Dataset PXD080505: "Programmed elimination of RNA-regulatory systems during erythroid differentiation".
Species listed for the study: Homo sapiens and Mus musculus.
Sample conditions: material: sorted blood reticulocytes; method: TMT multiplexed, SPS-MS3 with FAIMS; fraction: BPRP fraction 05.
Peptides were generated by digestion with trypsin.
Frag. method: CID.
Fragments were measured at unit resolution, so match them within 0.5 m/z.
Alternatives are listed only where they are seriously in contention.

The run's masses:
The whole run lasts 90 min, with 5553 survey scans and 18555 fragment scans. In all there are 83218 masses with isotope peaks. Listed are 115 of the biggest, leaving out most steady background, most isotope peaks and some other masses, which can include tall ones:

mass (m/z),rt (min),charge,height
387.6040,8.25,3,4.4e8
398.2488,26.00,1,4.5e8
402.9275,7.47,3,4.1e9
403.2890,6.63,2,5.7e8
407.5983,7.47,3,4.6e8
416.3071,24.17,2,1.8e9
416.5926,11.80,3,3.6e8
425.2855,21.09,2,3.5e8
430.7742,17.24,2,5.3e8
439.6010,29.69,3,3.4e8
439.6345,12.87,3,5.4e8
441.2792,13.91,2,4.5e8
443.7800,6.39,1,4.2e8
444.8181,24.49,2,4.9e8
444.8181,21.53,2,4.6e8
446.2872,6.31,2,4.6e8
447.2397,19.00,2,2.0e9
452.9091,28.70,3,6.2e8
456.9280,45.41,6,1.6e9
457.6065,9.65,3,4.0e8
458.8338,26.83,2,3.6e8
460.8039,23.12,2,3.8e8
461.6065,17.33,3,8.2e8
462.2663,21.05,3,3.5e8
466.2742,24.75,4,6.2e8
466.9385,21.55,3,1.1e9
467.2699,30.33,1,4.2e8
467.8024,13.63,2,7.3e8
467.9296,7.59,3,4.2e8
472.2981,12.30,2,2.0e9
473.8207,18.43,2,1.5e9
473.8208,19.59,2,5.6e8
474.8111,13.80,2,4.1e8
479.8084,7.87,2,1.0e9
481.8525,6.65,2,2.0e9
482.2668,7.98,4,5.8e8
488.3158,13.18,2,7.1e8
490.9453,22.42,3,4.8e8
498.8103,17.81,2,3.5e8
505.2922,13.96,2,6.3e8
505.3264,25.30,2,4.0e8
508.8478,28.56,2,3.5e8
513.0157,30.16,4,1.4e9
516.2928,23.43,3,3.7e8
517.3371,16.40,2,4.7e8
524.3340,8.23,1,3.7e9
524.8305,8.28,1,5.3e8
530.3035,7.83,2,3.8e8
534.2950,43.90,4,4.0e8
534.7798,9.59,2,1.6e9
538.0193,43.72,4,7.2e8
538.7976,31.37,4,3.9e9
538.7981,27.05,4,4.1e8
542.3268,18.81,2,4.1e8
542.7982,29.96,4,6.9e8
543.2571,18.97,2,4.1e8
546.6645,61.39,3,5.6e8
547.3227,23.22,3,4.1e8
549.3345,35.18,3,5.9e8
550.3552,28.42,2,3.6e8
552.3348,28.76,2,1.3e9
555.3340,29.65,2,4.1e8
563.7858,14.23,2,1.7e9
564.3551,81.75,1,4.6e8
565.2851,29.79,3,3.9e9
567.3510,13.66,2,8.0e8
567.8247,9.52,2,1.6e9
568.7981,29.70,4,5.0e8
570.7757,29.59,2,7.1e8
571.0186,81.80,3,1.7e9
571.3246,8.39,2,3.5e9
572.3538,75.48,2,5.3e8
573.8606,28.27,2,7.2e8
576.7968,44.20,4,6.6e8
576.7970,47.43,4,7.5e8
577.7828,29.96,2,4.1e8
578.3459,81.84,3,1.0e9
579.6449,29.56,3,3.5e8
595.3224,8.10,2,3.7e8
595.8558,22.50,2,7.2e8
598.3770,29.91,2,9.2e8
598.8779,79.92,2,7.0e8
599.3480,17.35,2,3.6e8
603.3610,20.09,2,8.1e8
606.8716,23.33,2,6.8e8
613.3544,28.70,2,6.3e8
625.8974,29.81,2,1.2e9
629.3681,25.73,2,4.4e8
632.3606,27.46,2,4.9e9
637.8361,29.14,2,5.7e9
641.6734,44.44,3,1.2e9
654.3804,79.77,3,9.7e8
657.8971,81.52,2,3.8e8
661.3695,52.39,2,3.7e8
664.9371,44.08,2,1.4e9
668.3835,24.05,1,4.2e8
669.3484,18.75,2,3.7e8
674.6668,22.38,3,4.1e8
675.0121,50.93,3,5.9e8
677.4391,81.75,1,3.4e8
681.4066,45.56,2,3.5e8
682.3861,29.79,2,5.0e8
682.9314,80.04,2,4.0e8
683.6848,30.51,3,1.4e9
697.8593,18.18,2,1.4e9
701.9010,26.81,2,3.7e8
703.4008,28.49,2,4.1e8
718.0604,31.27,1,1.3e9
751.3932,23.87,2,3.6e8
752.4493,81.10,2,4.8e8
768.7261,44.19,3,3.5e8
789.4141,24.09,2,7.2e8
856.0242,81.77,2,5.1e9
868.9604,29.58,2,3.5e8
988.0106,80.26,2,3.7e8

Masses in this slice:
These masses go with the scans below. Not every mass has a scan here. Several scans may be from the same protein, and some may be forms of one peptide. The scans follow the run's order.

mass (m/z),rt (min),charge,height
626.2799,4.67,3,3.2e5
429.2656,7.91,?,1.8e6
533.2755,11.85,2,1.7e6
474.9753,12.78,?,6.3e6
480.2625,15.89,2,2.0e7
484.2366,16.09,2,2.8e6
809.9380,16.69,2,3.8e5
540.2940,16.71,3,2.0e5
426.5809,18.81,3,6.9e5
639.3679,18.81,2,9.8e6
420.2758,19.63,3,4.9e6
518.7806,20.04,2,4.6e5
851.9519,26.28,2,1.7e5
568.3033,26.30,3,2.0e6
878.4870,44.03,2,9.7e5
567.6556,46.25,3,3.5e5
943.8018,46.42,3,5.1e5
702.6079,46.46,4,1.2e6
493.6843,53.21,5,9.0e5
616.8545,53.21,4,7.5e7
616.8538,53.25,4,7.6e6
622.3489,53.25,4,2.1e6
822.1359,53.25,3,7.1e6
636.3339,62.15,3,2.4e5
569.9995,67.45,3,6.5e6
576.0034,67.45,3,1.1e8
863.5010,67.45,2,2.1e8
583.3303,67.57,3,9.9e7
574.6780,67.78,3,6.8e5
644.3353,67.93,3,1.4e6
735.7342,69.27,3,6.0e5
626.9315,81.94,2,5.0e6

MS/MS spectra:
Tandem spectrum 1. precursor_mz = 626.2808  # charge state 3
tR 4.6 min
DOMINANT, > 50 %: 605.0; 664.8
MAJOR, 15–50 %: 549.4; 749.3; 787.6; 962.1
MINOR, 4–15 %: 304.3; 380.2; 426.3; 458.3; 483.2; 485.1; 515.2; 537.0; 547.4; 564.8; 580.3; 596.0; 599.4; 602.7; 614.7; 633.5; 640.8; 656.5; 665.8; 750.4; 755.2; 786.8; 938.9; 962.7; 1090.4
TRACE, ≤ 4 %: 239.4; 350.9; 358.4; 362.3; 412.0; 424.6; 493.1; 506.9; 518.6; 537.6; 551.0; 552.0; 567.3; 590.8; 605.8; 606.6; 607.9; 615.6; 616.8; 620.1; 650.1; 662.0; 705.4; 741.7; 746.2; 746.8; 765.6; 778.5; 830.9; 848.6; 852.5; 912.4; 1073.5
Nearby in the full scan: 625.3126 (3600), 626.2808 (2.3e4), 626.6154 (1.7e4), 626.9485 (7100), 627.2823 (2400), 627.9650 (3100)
Candidate sequences:
1. [TMT6plex]-M[Oxidation]GDTHQNVSDNEER (0.99)
From: E3 ubiquitin-protein ligase TRIM21 (Trim21, Q3U7K7)
Fragment assignments:
  304.3 y2
  458.3 b6 2+
  515.2 b7 2+
  547.4 y4
  549.4 b3
  564.8 b8 2+
  599.4 b9-H2O 2+
  614.7 y10 2+
  664.8 y11 2+
  749.3 y6
  750.4 y6 M+1
  787.6 b12 2+ or b5
  848.6 y7
  1090.4 y9

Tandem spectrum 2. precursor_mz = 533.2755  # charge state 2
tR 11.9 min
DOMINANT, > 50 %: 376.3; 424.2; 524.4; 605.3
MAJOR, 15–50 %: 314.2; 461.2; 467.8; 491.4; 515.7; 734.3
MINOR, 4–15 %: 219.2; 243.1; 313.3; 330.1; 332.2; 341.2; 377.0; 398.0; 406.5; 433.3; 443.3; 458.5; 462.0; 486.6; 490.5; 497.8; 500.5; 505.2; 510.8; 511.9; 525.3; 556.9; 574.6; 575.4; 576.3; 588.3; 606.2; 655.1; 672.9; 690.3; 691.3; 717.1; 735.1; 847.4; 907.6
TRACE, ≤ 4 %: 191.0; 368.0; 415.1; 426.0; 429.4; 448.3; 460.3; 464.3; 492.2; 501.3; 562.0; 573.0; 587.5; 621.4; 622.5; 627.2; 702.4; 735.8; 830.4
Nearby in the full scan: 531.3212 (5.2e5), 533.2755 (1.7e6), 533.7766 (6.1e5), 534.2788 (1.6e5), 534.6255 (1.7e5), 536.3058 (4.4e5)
Candidate sequences:
1. MSLENDK[TMT6plex] (0.99)
From: ATP-dependent RNA helicase DHX29 (Dhx29, Q6PGC1)
Fragment assignments:
  191.0 a2
  219.2 b2
  314.2 b3-H2O
  332.2 b3
  376.3 y1
  424.2 y5 2+
  433.3 a4
  443.3 b4-H2O
  461.2 b4
  467.8 y6 2+
  491.4 y2
  492.2 y2 M+1
  524.4 precursor-H2O 2+
  575.4 b5
  605.3 y3
  606.2 y3 M+1
  690.3 b6
  691.3 b6 M+1
  734.3 y4
  735.1 y4 M+1
  830.4 y5-NH3
  847.4 y5

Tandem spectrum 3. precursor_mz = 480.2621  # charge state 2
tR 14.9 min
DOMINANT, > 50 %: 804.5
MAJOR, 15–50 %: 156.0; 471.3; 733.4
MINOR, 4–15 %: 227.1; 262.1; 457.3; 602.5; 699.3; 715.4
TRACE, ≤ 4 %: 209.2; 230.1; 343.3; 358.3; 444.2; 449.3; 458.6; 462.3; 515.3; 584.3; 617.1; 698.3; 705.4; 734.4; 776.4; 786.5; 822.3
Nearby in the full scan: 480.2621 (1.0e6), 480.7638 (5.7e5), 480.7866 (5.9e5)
Candidate sequences:
1. [TMT6plex]-ITASMAH (0.99)
From: Band 3 anion transport protein (Slc4a1, P04919)
Fragment assignments:
  156.0 y1
  209.2 y2-H2O
  227.1 y2
  343.3 b1
  358.3 y3
  444.2 b2
  471.3 precursor-H2O 2+
  515.3 b3
  584.3 b4-H2O
  602.5 b4
  705.4 a5
  715.4 b5-H2O
  733.4 b5
  734.4 b5 M+1
  804.5 b6

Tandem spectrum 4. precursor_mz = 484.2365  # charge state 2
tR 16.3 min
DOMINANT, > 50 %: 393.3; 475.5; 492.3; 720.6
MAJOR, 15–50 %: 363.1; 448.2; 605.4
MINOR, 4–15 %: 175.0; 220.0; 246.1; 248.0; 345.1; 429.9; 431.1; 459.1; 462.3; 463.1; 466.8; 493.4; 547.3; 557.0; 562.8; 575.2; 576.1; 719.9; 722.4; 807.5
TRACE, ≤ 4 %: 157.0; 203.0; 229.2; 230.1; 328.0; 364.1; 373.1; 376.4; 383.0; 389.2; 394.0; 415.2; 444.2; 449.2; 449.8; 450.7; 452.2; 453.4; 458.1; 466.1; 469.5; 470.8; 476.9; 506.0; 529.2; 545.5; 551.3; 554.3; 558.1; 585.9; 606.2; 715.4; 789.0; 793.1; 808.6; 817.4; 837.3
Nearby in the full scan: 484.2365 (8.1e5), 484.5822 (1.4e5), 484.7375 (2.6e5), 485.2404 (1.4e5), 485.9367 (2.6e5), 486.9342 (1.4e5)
Candidate sequences: no confident match

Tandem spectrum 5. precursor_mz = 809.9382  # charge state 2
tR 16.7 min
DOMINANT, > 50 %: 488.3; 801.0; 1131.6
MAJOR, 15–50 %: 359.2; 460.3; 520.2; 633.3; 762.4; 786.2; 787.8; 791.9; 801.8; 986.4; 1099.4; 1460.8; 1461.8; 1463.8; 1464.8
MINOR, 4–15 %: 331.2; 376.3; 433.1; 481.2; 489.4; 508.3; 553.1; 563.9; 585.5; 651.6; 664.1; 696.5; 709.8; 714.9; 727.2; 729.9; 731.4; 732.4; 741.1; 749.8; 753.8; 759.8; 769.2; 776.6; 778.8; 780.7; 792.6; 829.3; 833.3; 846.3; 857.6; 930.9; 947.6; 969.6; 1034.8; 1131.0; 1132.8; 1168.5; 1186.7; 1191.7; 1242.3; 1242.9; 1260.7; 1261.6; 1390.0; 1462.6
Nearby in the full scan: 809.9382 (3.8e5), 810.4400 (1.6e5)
Candidate sequences:
1. [TMT6plex]-EEPSNAELSGK[TMT6plex] (0.99)
From: SUN domain-containing ossification factor (Suco, Q8C341)
Fragment assignments:
  331.2 a1
  359.2 b1
  376.3 y1
  433.1 y2
  460.3 a2
  488.3 b2
  489.4 b2 M+1
  520.2 y3
  633.3 y4
  762.4 y5
  769.2 b5-NH3
  786.2 b5
  801.0 precursor-H2O 2+
  829.3 a6
  833.3 y6
  857.6 b6
  947.6 y7
  986.4 b7
  1099.4 b8
  1131.6 y9
  1168.5 b9-H2O
  1186.7 b9
  1260.7 y10
  1261.6 y10 M+1

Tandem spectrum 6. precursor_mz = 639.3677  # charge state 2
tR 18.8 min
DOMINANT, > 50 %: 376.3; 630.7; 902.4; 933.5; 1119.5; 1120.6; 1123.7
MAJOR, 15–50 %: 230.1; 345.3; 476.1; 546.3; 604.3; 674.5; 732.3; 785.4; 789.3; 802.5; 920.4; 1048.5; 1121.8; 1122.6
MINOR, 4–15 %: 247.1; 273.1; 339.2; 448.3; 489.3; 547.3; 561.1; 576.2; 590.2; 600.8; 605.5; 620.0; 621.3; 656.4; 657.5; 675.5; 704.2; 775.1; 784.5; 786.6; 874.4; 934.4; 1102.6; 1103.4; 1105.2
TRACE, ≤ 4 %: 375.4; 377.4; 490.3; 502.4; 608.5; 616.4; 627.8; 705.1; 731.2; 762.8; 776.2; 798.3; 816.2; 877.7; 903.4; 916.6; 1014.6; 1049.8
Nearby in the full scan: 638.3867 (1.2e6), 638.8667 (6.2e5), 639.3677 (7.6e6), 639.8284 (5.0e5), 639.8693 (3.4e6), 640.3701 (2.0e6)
Candidate sequences:
1. [TMT6plex]-DMQQGLK[TMT6plex] (0.99)
From: Transmembrane and coiled-coil domains protein 2 (Tmcc2, Q80W04)
Fragment assignments:
  345.3 b1
  376.3 y1
  377.4 y1 M+1
  448.3 a2
  476.1 b2
  489.3 y2
  490.3 y2 M+1
  546.3 y3
  547.3 y3 M+1
  576.2 a3
  604.3 b3
  630.7 precursor-H2O 2+
  656.4 y4-H2O
  674.5 y4
  675.5 y4 M+1
  732.3 b4
  785.4 y5-NH3
  786.6 y5-NH3 M+1
  789.3 b5
  802.5 y5
  874.4 a6
  902.4 b6
  903.4 b6 M+1
  933.5 y6
  934.4 y6 M+1

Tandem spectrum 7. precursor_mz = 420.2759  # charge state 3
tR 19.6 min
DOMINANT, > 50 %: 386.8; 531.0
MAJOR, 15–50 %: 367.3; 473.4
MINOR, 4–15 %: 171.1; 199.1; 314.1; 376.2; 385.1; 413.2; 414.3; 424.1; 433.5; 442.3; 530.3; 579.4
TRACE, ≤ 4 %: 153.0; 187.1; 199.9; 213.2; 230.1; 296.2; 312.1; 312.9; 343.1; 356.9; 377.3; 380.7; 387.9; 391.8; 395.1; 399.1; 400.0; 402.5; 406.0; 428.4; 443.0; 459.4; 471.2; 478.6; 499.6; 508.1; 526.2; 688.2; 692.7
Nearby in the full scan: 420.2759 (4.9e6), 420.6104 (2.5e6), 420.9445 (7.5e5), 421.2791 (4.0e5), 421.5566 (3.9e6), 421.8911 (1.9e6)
Candidate sequences:
1. TPDVLK[TMT6plex]K[TMT6plex] (0.99)
From: Stress-induced-phosphoprotein 1 (Stip1, Q60864)
Fragment assignments:
  171.1 a2
  199.1 b2
  296.2 b3-H2O
  314.1 b3
  367.3 y2 2+
  376.2 y1
  377.3 y1 M+1
  386.8 y6 3+
  413.2 b4
  414.3 precursor-H2O 3+
  442.3 b6 2+
  473.4 y4 2+
  526.2 b5
  531.0 y5 2+
  579.4 y6 2+

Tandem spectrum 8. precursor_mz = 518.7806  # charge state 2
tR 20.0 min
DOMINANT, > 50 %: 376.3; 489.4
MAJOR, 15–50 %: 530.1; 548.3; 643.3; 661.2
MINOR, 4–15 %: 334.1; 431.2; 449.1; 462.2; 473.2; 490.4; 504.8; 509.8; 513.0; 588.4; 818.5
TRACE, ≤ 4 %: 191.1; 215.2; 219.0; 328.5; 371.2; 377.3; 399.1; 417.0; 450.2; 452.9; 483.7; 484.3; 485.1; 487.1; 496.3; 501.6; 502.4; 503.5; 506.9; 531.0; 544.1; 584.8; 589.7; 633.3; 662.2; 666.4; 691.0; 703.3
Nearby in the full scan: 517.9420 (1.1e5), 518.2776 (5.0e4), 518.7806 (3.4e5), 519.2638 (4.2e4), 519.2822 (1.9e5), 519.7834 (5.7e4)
Candidate sequences:
1. SMDDVIK[TMT6plex] (0.98)
From: Aldehyde dehydrogenase, cytosolic 1 (Aldh1a7, O35945)
Fragment assignments:
  191.1 a2
  219.0 b2
  334.1 b3
  376.3 y1
  377.3 y1 M+1
  431.2 b4-H2O
  449.1 b4
  450.2 b4 M+1
  489.4 y2
  490.4 y2 M+1
  509.8 precursor-H2O 2+
  530.1 b5-H2O
  531.0 b5-H2O M+1
  548.3 b5
  588.4 y3
  633.3 a6
  643.3 b6-H2O
  661.2 b6
  662.2 b6 M+1
  818.5 y5

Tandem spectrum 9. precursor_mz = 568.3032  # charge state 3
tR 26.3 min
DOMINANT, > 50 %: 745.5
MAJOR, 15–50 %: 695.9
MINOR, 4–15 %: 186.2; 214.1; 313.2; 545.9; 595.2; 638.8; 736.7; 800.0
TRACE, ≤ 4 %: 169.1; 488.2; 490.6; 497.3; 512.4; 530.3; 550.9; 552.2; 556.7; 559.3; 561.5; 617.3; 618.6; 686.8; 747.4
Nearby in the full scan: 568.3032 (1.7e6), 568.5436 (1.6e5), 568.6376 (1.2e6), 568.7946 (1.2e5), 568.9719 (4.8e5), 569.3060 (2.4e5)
Candidate sequences:
1. NVVNSVDYVEHAK[TMT6plex] (0.99)
From: Syntaxin-2 (Stx2, Q80W45)
Fragment assignments:
  186.2 a2
  214.1 b2
  313.2 b3
  530.3 y12 3+
  545.9 y7 2+
  638.8 y9 2+
  695.9 y10 2+
  736.7 y11-H2O 2+
  745.5 y11 2+

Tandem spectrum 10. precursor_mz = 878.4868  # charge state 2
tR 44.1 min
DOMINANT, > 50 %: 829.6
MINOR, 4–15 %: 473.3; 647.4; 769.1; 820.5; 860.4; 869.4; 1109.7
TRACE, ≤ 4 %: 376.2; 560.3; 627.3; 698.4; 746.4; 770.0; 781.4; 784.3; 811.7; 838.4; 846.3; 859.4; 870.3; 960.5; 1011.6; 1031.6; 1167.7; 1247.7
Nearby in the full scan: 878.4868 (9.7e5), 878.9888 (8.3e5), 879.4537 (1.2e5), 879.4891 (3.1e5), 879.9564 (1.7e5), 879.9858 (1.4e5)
Candidate sequences:
1. [TMT6plex]-ALS[Phospho]GSATLVSSPK[TMT6plex] (0.50)
2. [TMT6plex]-ALSGS[Phospho]ATLVSSPK[TMT6plex] (0.40)
The peaks do not settle the modification site.
From: Transmembrane and coiled-coil domains protein 2 (Tmcc2, Q80W04)
Fragment assignments, taking the likeliest candidate:
  376.2 y1
  473.3 y2
  560.3 y3
  627.3 b5-H3PO4
  647.4 y4
  698.4 b6-H3PO4
  746.4 y5
  829.6 precursor-H3PO4 2+
  1011.6 b9-H3PO4
  1031.6 y8
  1109.7 b9

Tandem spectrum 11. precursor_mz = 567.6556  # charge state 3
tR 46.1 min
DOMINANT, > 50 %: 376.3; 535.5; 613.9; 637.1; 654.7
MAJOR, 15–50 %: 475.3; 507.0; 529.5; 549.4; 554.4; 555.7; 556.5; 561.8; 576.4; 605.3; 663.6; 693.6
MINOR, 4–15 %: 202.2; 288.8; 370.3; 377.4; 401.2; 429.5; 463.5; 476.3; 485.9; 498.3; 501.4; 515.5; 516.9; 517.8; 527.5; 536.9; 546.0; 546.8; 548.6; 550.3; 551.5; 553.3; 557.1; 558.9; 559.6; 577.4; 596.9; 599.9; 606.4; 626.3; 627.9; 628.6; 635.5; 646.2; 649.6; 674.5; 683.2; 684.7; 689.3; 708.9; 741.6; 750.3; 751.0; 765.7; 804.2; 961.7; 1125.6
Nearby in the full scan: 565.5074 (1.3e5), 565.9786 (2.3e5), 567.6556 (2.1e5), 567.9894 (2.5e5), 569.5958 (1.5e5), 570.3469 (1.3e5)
Candidate sequences:
1. SNNIFLHEGLTVK[TMT6plex] (0.99)
From: Serine/threonine-protein kinase A-Raf (Araf, P04627) (or a close relative)
Fragment assignments:
  202.2 b2
  288.8 y3 2+ or b5 2+
  376.3 y1
  377.4 y1 M+1
  401.2 a4
  429.5 y6-H2O 2+
  475.3 y2
  476.3 y2 M+1
  507.0 y7 2+ or b9 2+
  554.4 b10-H2O 2+ or y8-H2O 2+
  561.8 precursor-H2O 3+
  576.4 y3
  577.4 y3 M+1
  605.3 b11-H2O 2+ or b11-NH3 2+
  613.9 b11 2+
  627.9 y9-H2O 2+
  637.1 y9 2+
  663.6 b12 2+
  689.3 b6
  693.6 y10 2+
  741.6 y11-H2O 2+
  750.3 y11 2+
  1125.6 b10

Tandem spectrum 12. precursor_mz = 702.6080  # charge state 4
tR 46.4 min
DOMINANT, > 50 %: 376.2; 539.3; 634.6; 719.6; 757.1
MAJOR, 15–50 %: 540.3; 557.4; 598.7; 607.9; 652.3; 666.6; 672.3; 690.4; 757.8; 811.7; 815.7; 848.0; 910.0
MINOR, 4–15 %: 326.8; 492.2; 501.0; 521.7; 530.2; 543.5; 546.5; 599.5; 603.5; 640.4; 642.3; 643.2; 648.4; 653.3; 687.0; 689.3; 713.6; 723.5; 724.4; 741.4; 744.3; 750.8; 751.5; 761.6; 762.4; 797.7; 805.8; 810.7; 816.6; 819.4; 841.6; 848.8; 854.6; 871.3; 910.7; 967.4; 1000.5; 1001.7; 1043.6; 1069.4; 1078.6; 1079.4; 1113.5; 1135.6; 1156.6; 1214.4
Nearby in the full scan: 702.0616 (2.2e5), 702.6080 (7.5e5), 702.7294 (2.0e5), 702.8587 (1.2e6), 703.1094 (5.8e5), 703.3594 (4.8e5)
Candidate sequences:
1. [TMT6plex]-EGNPEEDITADQTNAQAAALYK[TMT6plex] (0.90)
From: Macrophage-capping protein (Capg, Q99LB4)
Fragment assignments:
  326.8 y3 2+
  376.2 y1
  530.2 b3
  539.3 y2
  540.3 y2 M+1
  557.4 b8 2+
  607.9 b9 2+
  640.4 y10 2+
  652.3 y3
  653.3 y3 M+1
  723.5 y4
  797.7 y13 2+
  815.7 b13 2+
  848.0 y14 2+
  1000.5 b7
  1001.7 b7 M+1
  1069.4 b19-H2O 2+
  1078.6 b19 2+
  1113.5 b8
  1214.4 b9

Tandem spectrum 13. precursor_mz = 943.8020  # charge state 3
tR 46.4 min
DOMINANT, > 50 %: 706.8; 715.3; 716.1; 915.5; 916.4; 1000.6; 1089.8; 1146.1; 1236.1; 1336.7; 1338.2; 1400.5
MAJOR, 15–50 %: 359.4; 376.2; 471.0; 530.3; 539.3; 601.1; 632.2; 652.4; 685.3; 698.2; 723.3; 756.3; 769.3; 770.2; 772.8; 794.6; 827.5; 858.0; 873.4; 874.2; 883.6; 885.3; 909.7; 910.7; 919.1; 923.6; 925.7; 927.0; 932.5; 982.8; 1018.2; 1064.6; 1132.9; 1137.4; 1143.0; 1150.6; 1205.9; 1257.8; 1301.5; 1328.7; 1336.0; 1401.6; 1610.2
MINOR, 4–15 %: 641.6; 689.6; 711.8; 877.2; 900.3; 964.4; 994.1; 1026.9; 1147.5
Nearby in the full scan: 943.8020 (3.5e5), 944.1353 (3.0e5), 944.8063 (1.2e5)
Candidate sequences: unassigned

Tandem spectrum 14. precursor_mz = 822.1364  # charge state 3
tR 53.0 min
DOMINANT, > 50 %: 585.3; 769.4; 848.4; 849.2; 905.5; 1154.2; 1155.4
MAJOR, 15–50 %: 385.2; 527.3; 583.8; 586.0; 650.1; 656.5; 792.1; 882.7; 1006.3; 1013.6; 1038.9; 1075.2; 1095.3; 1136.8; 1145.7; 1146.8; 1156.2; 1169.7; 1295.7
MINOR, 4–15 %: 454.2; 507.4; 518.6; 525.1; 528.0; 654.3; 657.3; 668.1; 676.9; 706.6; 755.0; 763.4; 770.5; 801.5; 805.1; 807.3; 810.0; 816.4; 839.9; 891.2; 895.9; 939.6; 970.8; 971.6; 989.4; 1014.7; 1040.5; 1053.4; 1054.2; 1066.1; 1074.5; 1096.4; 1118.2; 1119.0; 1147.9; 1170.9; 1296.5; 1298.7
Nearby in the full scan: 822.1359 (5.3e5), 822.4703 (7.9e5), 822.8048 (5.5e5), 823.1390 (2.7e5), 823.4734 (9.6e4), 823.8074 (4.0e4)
Candidate sequences:
1. [TMT6plex]-SHAEDLGNLEGVK[TMT6plex]PAVLTR (0.99)
From: Band 3 anion transport protein (Slc4a1, P04919)
Fragment assignments:
  385.2 b5 2+
  454.2 b2
  507.4 y7 2+ or b3-H2O
  527.3 b8 2+
  583.8 b9 2+
  585.3 y9 2+
  650.1 y10 2+
  654.3 b4
  656.5 y6
  657.3 y6 M+1
  676.9 b11 2+
  706.6 y11 2+
  763.4 y12 2+
  769.4 b5
  770.5 b5 M+1
  792.1 y13 2+
  816.4 precursor-H2O 3+
  848.4 y14 2+
  895.9 b13-H2O 2+
  939.6 b7
  970.8 y16 2+
  989.4 b15 2+
  1006.3 y17 2+
  1013.6 y7
  1014.7 y7 M+1
  1038.9 b16 2+
  1053.4 b8
  1074.5 y18 2+
  1095.3 b17 2+
  1136.8 b18-H2O 2+
  1145.7 b18 2+
  1169.7 y9
  1170.9 y9 M+1
  1295.7 b10
  1298.7 y10

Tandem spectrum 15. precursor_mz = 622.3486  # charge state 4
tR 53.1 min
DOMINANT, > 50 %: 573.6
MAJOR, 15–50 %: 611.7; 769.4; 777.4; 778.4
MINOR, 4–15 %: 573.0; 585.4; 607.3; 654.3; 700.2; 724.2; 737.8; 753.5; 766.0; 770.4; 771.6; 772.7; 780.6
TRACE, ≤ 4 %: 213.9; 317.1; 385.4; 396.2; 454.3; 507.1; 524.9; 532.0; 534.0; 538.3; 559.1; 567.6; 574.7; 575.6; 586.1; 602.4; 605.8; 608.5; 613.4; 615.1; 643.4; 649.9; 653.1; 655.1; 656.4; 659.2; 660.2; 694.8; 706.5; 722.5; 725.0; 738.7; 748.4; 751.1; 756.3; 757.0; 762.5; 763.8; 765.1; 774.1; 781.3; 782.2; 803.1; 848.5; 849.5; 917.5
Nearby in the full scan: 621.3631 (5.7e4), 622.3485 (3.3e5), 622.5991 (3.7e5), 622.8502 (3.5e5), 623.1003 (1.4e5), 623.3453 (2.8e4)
Candidate sequences: unknown

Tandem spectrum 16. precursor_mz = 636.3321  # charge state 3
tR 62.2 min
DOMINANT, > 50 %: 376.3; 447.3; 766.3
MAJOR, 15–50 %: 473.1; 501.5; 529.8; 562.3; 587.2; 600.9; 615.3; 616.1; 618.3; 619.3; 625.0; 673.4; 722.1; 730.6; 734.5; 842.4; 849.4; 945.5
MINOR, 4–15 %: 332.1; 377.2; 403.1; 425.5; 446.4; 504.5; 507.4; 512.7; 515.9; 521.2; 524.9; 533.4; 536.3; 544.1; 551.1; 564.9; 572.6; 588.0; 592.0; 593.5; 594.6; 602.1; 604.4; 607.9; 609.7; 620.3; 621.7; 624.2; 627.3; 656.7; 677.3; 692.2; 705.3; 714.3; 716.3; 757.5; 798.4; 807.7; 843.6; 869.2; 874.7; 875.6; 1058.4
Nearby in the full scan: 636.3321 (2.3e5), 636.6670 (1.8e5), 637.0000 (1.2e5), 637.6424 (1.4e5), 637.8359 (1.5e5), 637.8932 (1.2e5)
Candidate sequences:
1. [TMT6plex]-ELELQCLDGDDAK[TMT6plex] (0.99)
From: Band 3 anion transport protein (Slc4a1, P04919)
Fragment assignments:
  376.3 y1
  377.2 y1 M+1
  425.5 y6 2+
  447.3 y2
  529.8 b7 2+
  533.4 y8 2+
  562.3 y3
  587.2 b8 2+
  616.1 b9 2+
  673.4 b10 2+
  677.3 y4
  714.3 b4
  716.3 y5-H2O
  734.5 y5
  757.5 b12-H2O 2+
  766.3 b12 2+
  842.4 b5
  849.4 y6
  945.5 b6
  1058.4 b7

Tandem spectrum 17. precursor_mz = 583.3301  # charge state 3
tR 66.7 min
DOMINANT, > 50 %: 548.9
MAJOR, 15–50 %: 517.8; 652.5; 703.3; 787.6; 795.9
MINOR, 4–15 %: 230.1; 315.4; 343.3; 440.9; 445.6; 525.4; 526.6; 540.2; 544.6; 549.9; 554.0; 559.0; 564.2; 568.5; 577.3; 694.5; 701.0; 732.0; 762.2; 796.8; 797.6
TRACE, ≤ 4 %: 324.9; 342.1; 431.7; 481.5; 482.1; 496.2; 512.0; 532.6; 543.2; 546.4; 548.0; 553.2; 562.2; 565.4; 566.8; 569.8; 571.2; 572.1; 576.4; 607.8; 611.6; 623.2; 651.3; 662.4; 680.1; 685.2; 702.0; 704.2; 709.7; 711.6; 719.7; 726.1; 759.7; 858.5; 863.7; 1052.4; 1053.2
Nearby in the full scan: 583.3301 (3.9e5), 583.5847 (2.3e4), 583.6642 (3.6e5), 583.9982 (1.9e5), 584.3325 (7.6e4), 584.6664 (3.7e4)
Candidate sequences: no peptide assigned

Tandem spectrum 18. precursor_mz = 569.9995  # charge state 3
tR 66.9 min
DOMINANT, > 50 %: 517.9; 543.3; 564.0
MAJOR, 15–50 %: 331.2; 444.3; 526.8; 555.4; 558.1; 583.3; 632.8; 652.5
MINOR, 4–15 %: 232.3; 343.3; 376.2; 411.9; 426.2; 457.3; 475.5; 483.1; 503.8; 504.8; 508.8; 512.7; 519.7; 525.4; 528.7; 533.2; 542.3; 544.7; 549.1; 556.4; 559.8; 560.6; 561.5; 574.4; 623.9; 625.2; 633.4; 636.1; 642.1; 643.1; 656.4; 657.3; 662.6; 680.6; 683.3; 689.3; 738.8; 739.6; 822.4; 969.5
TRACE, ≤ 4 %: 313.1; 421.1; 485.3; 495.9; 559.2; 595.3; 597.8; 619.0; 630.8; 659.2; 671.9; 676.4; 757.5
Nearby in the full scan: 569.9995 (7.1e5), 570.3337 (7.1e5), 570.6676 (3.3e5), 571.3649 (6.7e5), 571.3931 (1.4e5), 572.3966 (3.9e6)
Candidate sequences:
1. [TMT6plex]-IPPDSET[Dehydrated]TLVLVGR (0.55)
2. [TMT6plex]-IPPDSETT[Dehydrated]LVLVGR (0.20)
3. [TMT6plex]-IPPDSE[Dehydrated]TTLVLVGR (0.05)
The peaks do not settle the modification site.
From: Band 3 anion transport protein (Slc4a1, P04919)
Fragment assignments, taking the likeliest candidate:
  232.3 y2
  331.2 y3
  343.3 b1
  411.9 y8-H2O 2+
  421.1 y8 2+
  444.3 y4
  485.3 y9 2+
  517.9 b8-H2O 2+
  525.4 y5-H2O
  526.8 b8 2+
  543.3 y5
  564.0 precursor-H2O 3+
  574.4 b9-H2O 2+
  583.3 b9 2+
  623.9 b10-H2O 2+
  632.8 b10 2+
  652.5 b4
  656.4 y6
  657.3 y6 M+1
  680.6 b11-H2O 2+
  689.3 b11 2+
  757.5 y7

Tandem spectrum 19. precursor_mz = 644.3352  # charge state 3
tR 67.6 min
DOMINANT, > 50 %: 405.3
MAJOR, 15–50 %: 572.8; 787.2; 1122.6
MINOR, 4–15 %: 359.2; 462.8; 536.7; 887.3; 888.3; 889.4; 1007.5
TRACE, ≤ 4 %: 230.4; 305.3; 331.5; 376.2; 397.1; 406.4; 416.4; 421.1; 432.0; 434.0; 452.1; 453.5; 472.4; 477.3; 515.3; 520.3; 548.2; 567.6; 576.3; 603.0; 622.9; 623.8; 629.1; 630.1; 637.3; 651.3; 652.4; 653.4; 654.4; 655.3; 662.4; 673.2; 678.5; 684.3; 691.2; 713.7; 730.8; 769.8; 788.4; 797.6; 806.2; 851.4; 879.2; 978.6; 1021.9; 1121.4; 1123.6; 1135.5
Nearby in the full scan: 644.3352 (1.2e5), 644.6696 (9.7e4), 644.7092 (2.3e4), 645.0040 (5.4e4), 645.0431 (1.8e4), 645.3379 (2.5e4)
Candidate sequences: none found

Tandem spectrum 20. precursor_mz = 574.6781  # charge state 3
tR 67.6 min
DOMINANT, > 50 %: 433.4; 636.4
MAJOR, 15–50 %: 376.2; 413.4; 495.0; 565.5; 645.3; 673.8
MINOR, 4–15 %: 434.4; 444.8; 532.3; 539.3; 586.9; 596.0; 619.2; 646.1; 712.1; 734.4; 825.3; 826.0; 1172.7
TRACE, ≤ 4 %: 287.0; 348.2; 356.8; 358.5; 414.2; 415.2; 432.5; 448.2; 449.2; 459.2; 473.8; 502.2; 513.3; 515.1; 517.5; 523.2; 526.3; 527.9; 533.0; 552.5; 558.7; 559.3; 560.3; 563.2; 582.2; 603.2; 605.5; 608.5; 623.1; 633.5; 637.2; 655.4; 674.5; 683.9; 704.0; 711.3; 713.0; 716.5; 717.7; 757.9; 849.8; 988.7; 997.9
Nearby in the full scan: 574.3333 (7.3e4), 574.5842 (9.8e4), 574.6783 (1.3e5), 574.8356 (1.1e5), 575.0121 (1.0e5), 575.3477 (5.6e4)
Candidate sequences:
1. [TMT6plex]-AVLAAGLYDSVGK[TMT6plex] (0.99)
From: ATP-dependent RNA helicase DHX29 (Dhx29, Q6PGC1)
Fragment assignments:
  376.2 y1
  413.4 b7 2+
  433.4 y2
  434.4 y2 M+1
  449.2 y6 2+
  495.0 b8 2+
  532.3 y3
  586.9 b10-H2O 2+
  596.0 b10 2+
  619.2 y4
  636.4 b11-H2O 2+
  645.3 b11 2+
  655.4 b5
  673.8 b12 2+
  711.3 y12 2+
  734.4 y5

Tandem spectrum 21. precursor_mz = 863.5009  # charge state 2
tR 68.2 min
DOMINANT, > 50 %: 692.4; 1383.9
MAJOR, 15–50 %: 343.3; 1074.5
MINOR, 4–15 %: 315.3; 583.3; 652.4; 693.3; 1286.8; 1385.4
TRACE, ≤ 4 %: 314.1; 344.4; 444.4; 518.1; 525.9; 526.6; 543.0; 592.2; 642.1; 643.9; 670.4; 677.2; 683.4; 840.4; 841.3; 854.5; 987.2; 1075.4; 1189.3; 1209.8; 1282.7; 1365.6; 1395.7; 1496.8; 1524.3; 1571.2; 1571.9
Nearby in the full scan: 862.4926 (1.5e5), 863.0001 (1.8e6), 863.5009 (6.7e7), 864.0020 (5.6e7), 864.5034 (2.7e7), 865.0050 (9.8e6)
Candidate sequences:
1. [TMT6plex]-IPPDSETTLVLVGR (0.99)
From: Band 3 anion transport protein (Slc4a1, P04919)
Fragment assignments:
  315.3 a1
  343.3 b1
  444.4 y4
  643.9 y12 2+
  652.4 b4
  692.4 y13 2+
  1074.5 y10
  1075.4 y10 M+1
  1282.7 b10
  1286.8 y12
  1365.6 y13-H2O
  1383.9 y13

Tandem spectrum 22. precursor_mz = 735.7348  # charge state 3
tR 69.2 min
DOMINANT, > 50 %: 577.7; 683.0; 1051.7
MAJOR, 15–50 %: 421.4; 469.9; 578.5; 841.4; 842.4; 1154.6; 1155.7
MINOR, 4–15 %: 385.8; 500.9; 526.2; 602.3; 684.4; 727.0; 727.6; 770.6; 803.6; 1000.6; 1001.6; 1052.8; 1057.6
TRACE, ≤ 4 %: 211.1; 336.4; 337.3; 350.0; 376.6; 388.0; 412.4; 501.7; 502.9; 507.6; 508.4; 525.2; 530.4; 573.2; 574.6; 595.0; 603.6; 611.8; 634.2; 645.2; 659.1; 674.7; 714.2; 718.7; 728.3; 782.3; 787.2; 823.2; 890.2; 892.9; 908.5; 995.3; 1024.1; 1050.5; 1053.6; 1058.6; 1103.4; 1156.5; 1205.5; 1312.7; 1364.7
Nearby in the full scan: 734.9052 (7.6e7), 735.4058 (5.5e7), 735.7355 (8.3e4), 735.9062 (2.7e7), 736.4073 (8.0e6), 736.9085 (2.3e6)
Candidate sequences:
1. [TMT6plex]-TGDVPAAPLPGPPNITMATR (0.90)
From: Serine/threonine-protein phosphatase 4 regulatory subunit 1 (Ppp4r1, Q8K2V1)
Fragment assignments:
  421.4 b7 2+
  469.9 b8 2+
  500.9 y9 2+
  526.2 b9 2+
  577.7 y11 2+
  602.3 b4
  683.0 y13 2+
  718.7 y14 2+
  841.4 b7
  842.4 b7 M+1
  1000.6 y9
  1051.7 b9
  1052.8 b9 M+1
  1057.6 y10
  1058.6 y10 M+1
  1154.6 y11
  1155.7 y11 M+1
  1364.7 y13

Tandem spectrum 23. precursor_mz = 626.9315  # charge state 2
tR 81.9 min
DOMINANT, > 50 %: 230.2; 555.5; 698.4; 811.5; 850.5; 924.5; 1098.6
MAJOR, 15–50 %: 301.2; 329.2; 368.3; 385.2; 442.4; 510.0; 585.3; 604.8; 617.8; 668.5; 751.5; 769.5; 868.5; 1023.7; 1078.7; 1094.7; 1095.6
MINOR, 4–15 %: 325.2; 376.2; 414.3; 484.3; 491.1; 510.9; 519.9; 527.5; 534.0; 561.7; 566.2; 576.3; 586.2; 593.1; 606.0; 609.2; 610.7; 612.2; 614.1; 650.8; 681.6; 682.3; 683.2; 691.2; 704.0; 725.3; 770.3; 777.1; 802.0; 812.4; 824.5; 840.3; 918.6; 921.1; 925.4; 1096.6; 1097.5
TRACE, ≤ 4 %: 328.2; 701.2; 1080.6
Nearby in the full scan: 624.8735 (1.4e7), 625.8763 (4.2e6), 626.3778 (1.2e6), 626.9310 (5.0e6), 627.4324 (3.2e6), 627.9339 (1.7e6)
Candidate sequences:
1. [TMT6plex]-VLILTVPLR (0.99)
From: Band 3 anion transport protein (Slc4a1, P04919)
Fragment assignments:
  301.2 a1
  329.2 b1
  385.2 y3
  414.3 a2
  442.4 b2
  484.3 y4
  527.5 a3
  555.5 b3
  585.3 y5
  586.2 y5 M+1
  617.8 precursor-H2O 2+
  668.5 b4
  698.4 y6
  751.5 b5-H2O
  769.5 b5
  770.3 b5 M+1
  811.5 y7
  812.4 y7 M+1
  850.5 b6-H2O
  868.5 b6
  924.5 y8
  925.4 y8 M+1
  1078.7 b8

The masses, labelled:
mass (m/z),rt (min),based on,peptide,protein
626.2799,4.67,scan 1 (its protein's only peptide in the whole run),[TMT6plex]-M[Oxidation]GDTHQNVSDNEER,Trim21 (rests on one peptide)
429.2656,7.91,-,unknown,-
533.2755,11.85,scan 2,MSLENDK[TMT6plex],Dhx29
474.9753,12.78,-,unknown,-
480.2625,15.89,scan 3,[TMT6plex]-ITASMAH,Slc4a1
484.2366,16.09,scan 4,unknown,-
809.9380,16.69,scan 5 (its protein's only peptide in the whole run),[TMT6plex]-EEPSNAELSGK[TMT6plex],Suco (rests on one peptide)
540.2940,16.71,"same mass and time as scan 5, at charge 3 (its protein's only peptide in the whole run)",[TMT6plex]-EEPSNAELSGK[TMT6plex],Suco (rests on one peptide)
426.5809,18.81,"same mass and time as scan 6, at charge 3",[TMT6plex]-DMQQGLK[TMT6plex],Tmcc2
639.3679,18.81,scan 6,[TMT6plex]-DMQQGLK[TMT6plex],Tmcc2
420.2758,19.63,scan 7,TPDVLK[TMT6plex]K[TMT6plex],Stip1
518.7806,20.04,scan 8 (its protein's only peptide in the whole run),SMDDVIK[TMT6plex],Aldh1a7 (rests on one peptide)
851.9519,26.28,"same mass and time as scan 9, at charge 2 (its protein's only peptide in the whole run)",NVVNSVDYVEHAK[TMT6plex],Stx2 (rests on one peptide)
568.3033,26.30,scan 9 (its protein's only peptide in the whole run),NVVNSVDYVEHAK[TMT6plex],Stx2 (rests on one peptide)
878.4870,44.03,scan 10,[TMT6plex]-ALS[Phospho]GSATLVSSPK[TMT6plex] (site uncertain),Tmcc2
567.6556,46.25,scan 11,SNNIFLHEGLTVK[TMT6plex],Araf (or a close relative)
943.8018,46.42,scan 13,unknown,-
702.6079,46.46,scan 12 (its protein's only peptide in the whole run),[TMT6plex]-EGNPEEDITADQTNAQAAALYK[TMT6plex],Capg (rests on one peptide)
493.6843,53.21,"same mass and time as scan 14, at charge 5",[TMT6plex]-SHAEDLGNLEGVK[TMT6plex]PAVLTR,Slc4a1
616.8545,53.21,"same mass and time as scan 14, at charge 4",[TMT6plex]-SHAEDLGNLEGVK[TMT6plex]PAVLTR,Slc4a1
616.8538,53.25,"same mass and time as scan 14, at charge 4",[TMT6plex]-SHAEDLGNLEGVK[TMT6plex]PAVLTR,Slc4a1
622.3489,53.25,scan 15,unknown,-
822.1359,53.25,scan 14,[TMT6plex]-SHAEDLGNLEGVK[TMT6plex]PAVLTR,Slc4a1
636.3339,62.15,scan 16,[TMT6plex]-ELELQCLDGDDAK[TMT6plex],Slc4a1
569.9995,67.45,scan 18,[TMT6plex]-IPPDSET[Dehydrated]TLVLVGR (site uncertain),Slc4a1
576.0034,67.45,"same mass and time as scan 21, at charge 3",[TMT6plex]-IPPDSETTLVLVGR,Slc4a1
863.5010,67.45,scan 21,[TMT6plex]-IPPDSETTLVLVGR,Slc4a1
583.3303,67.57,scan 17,unknown,-
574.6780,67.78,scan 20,[TMT6plex]-AVLAAGLYDSVGK[TMT6plex],Dhx29
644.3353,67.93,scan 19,unknown,-
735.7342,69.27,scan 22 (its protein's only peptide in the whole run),[TMT6plex]-TGDVPAAPLPGPPNITMATR,Ppp4r1 (rests on one peptide)
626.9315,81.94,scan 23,[TMT6plex]-VLILTVPLR,Slc4a1

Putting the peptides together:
- Scans 2 and 20: 2 peptides of ATP-dependent RNA helicase DHX29 (Dhx29, Q6PGC1). These scans cover residues 1214-1226 and 1345-1351 of its 1365 residues.
- Scans 3, 14, 16, 18, 21 and 23: 5 peptides of Band 3 anion transport protein (Slc4a1, P04919). These scans cover residues 176-194, 233-246, 309-315, 880-888 and 898-910 of its 929 residues.
- Scans 6 and 10: 2 peptides of Transmembrane and coiled-coil domains protein 2 (Tmcc2, Q80W04). These scans cover residues 376-382 and 457-469 of its 706 residues.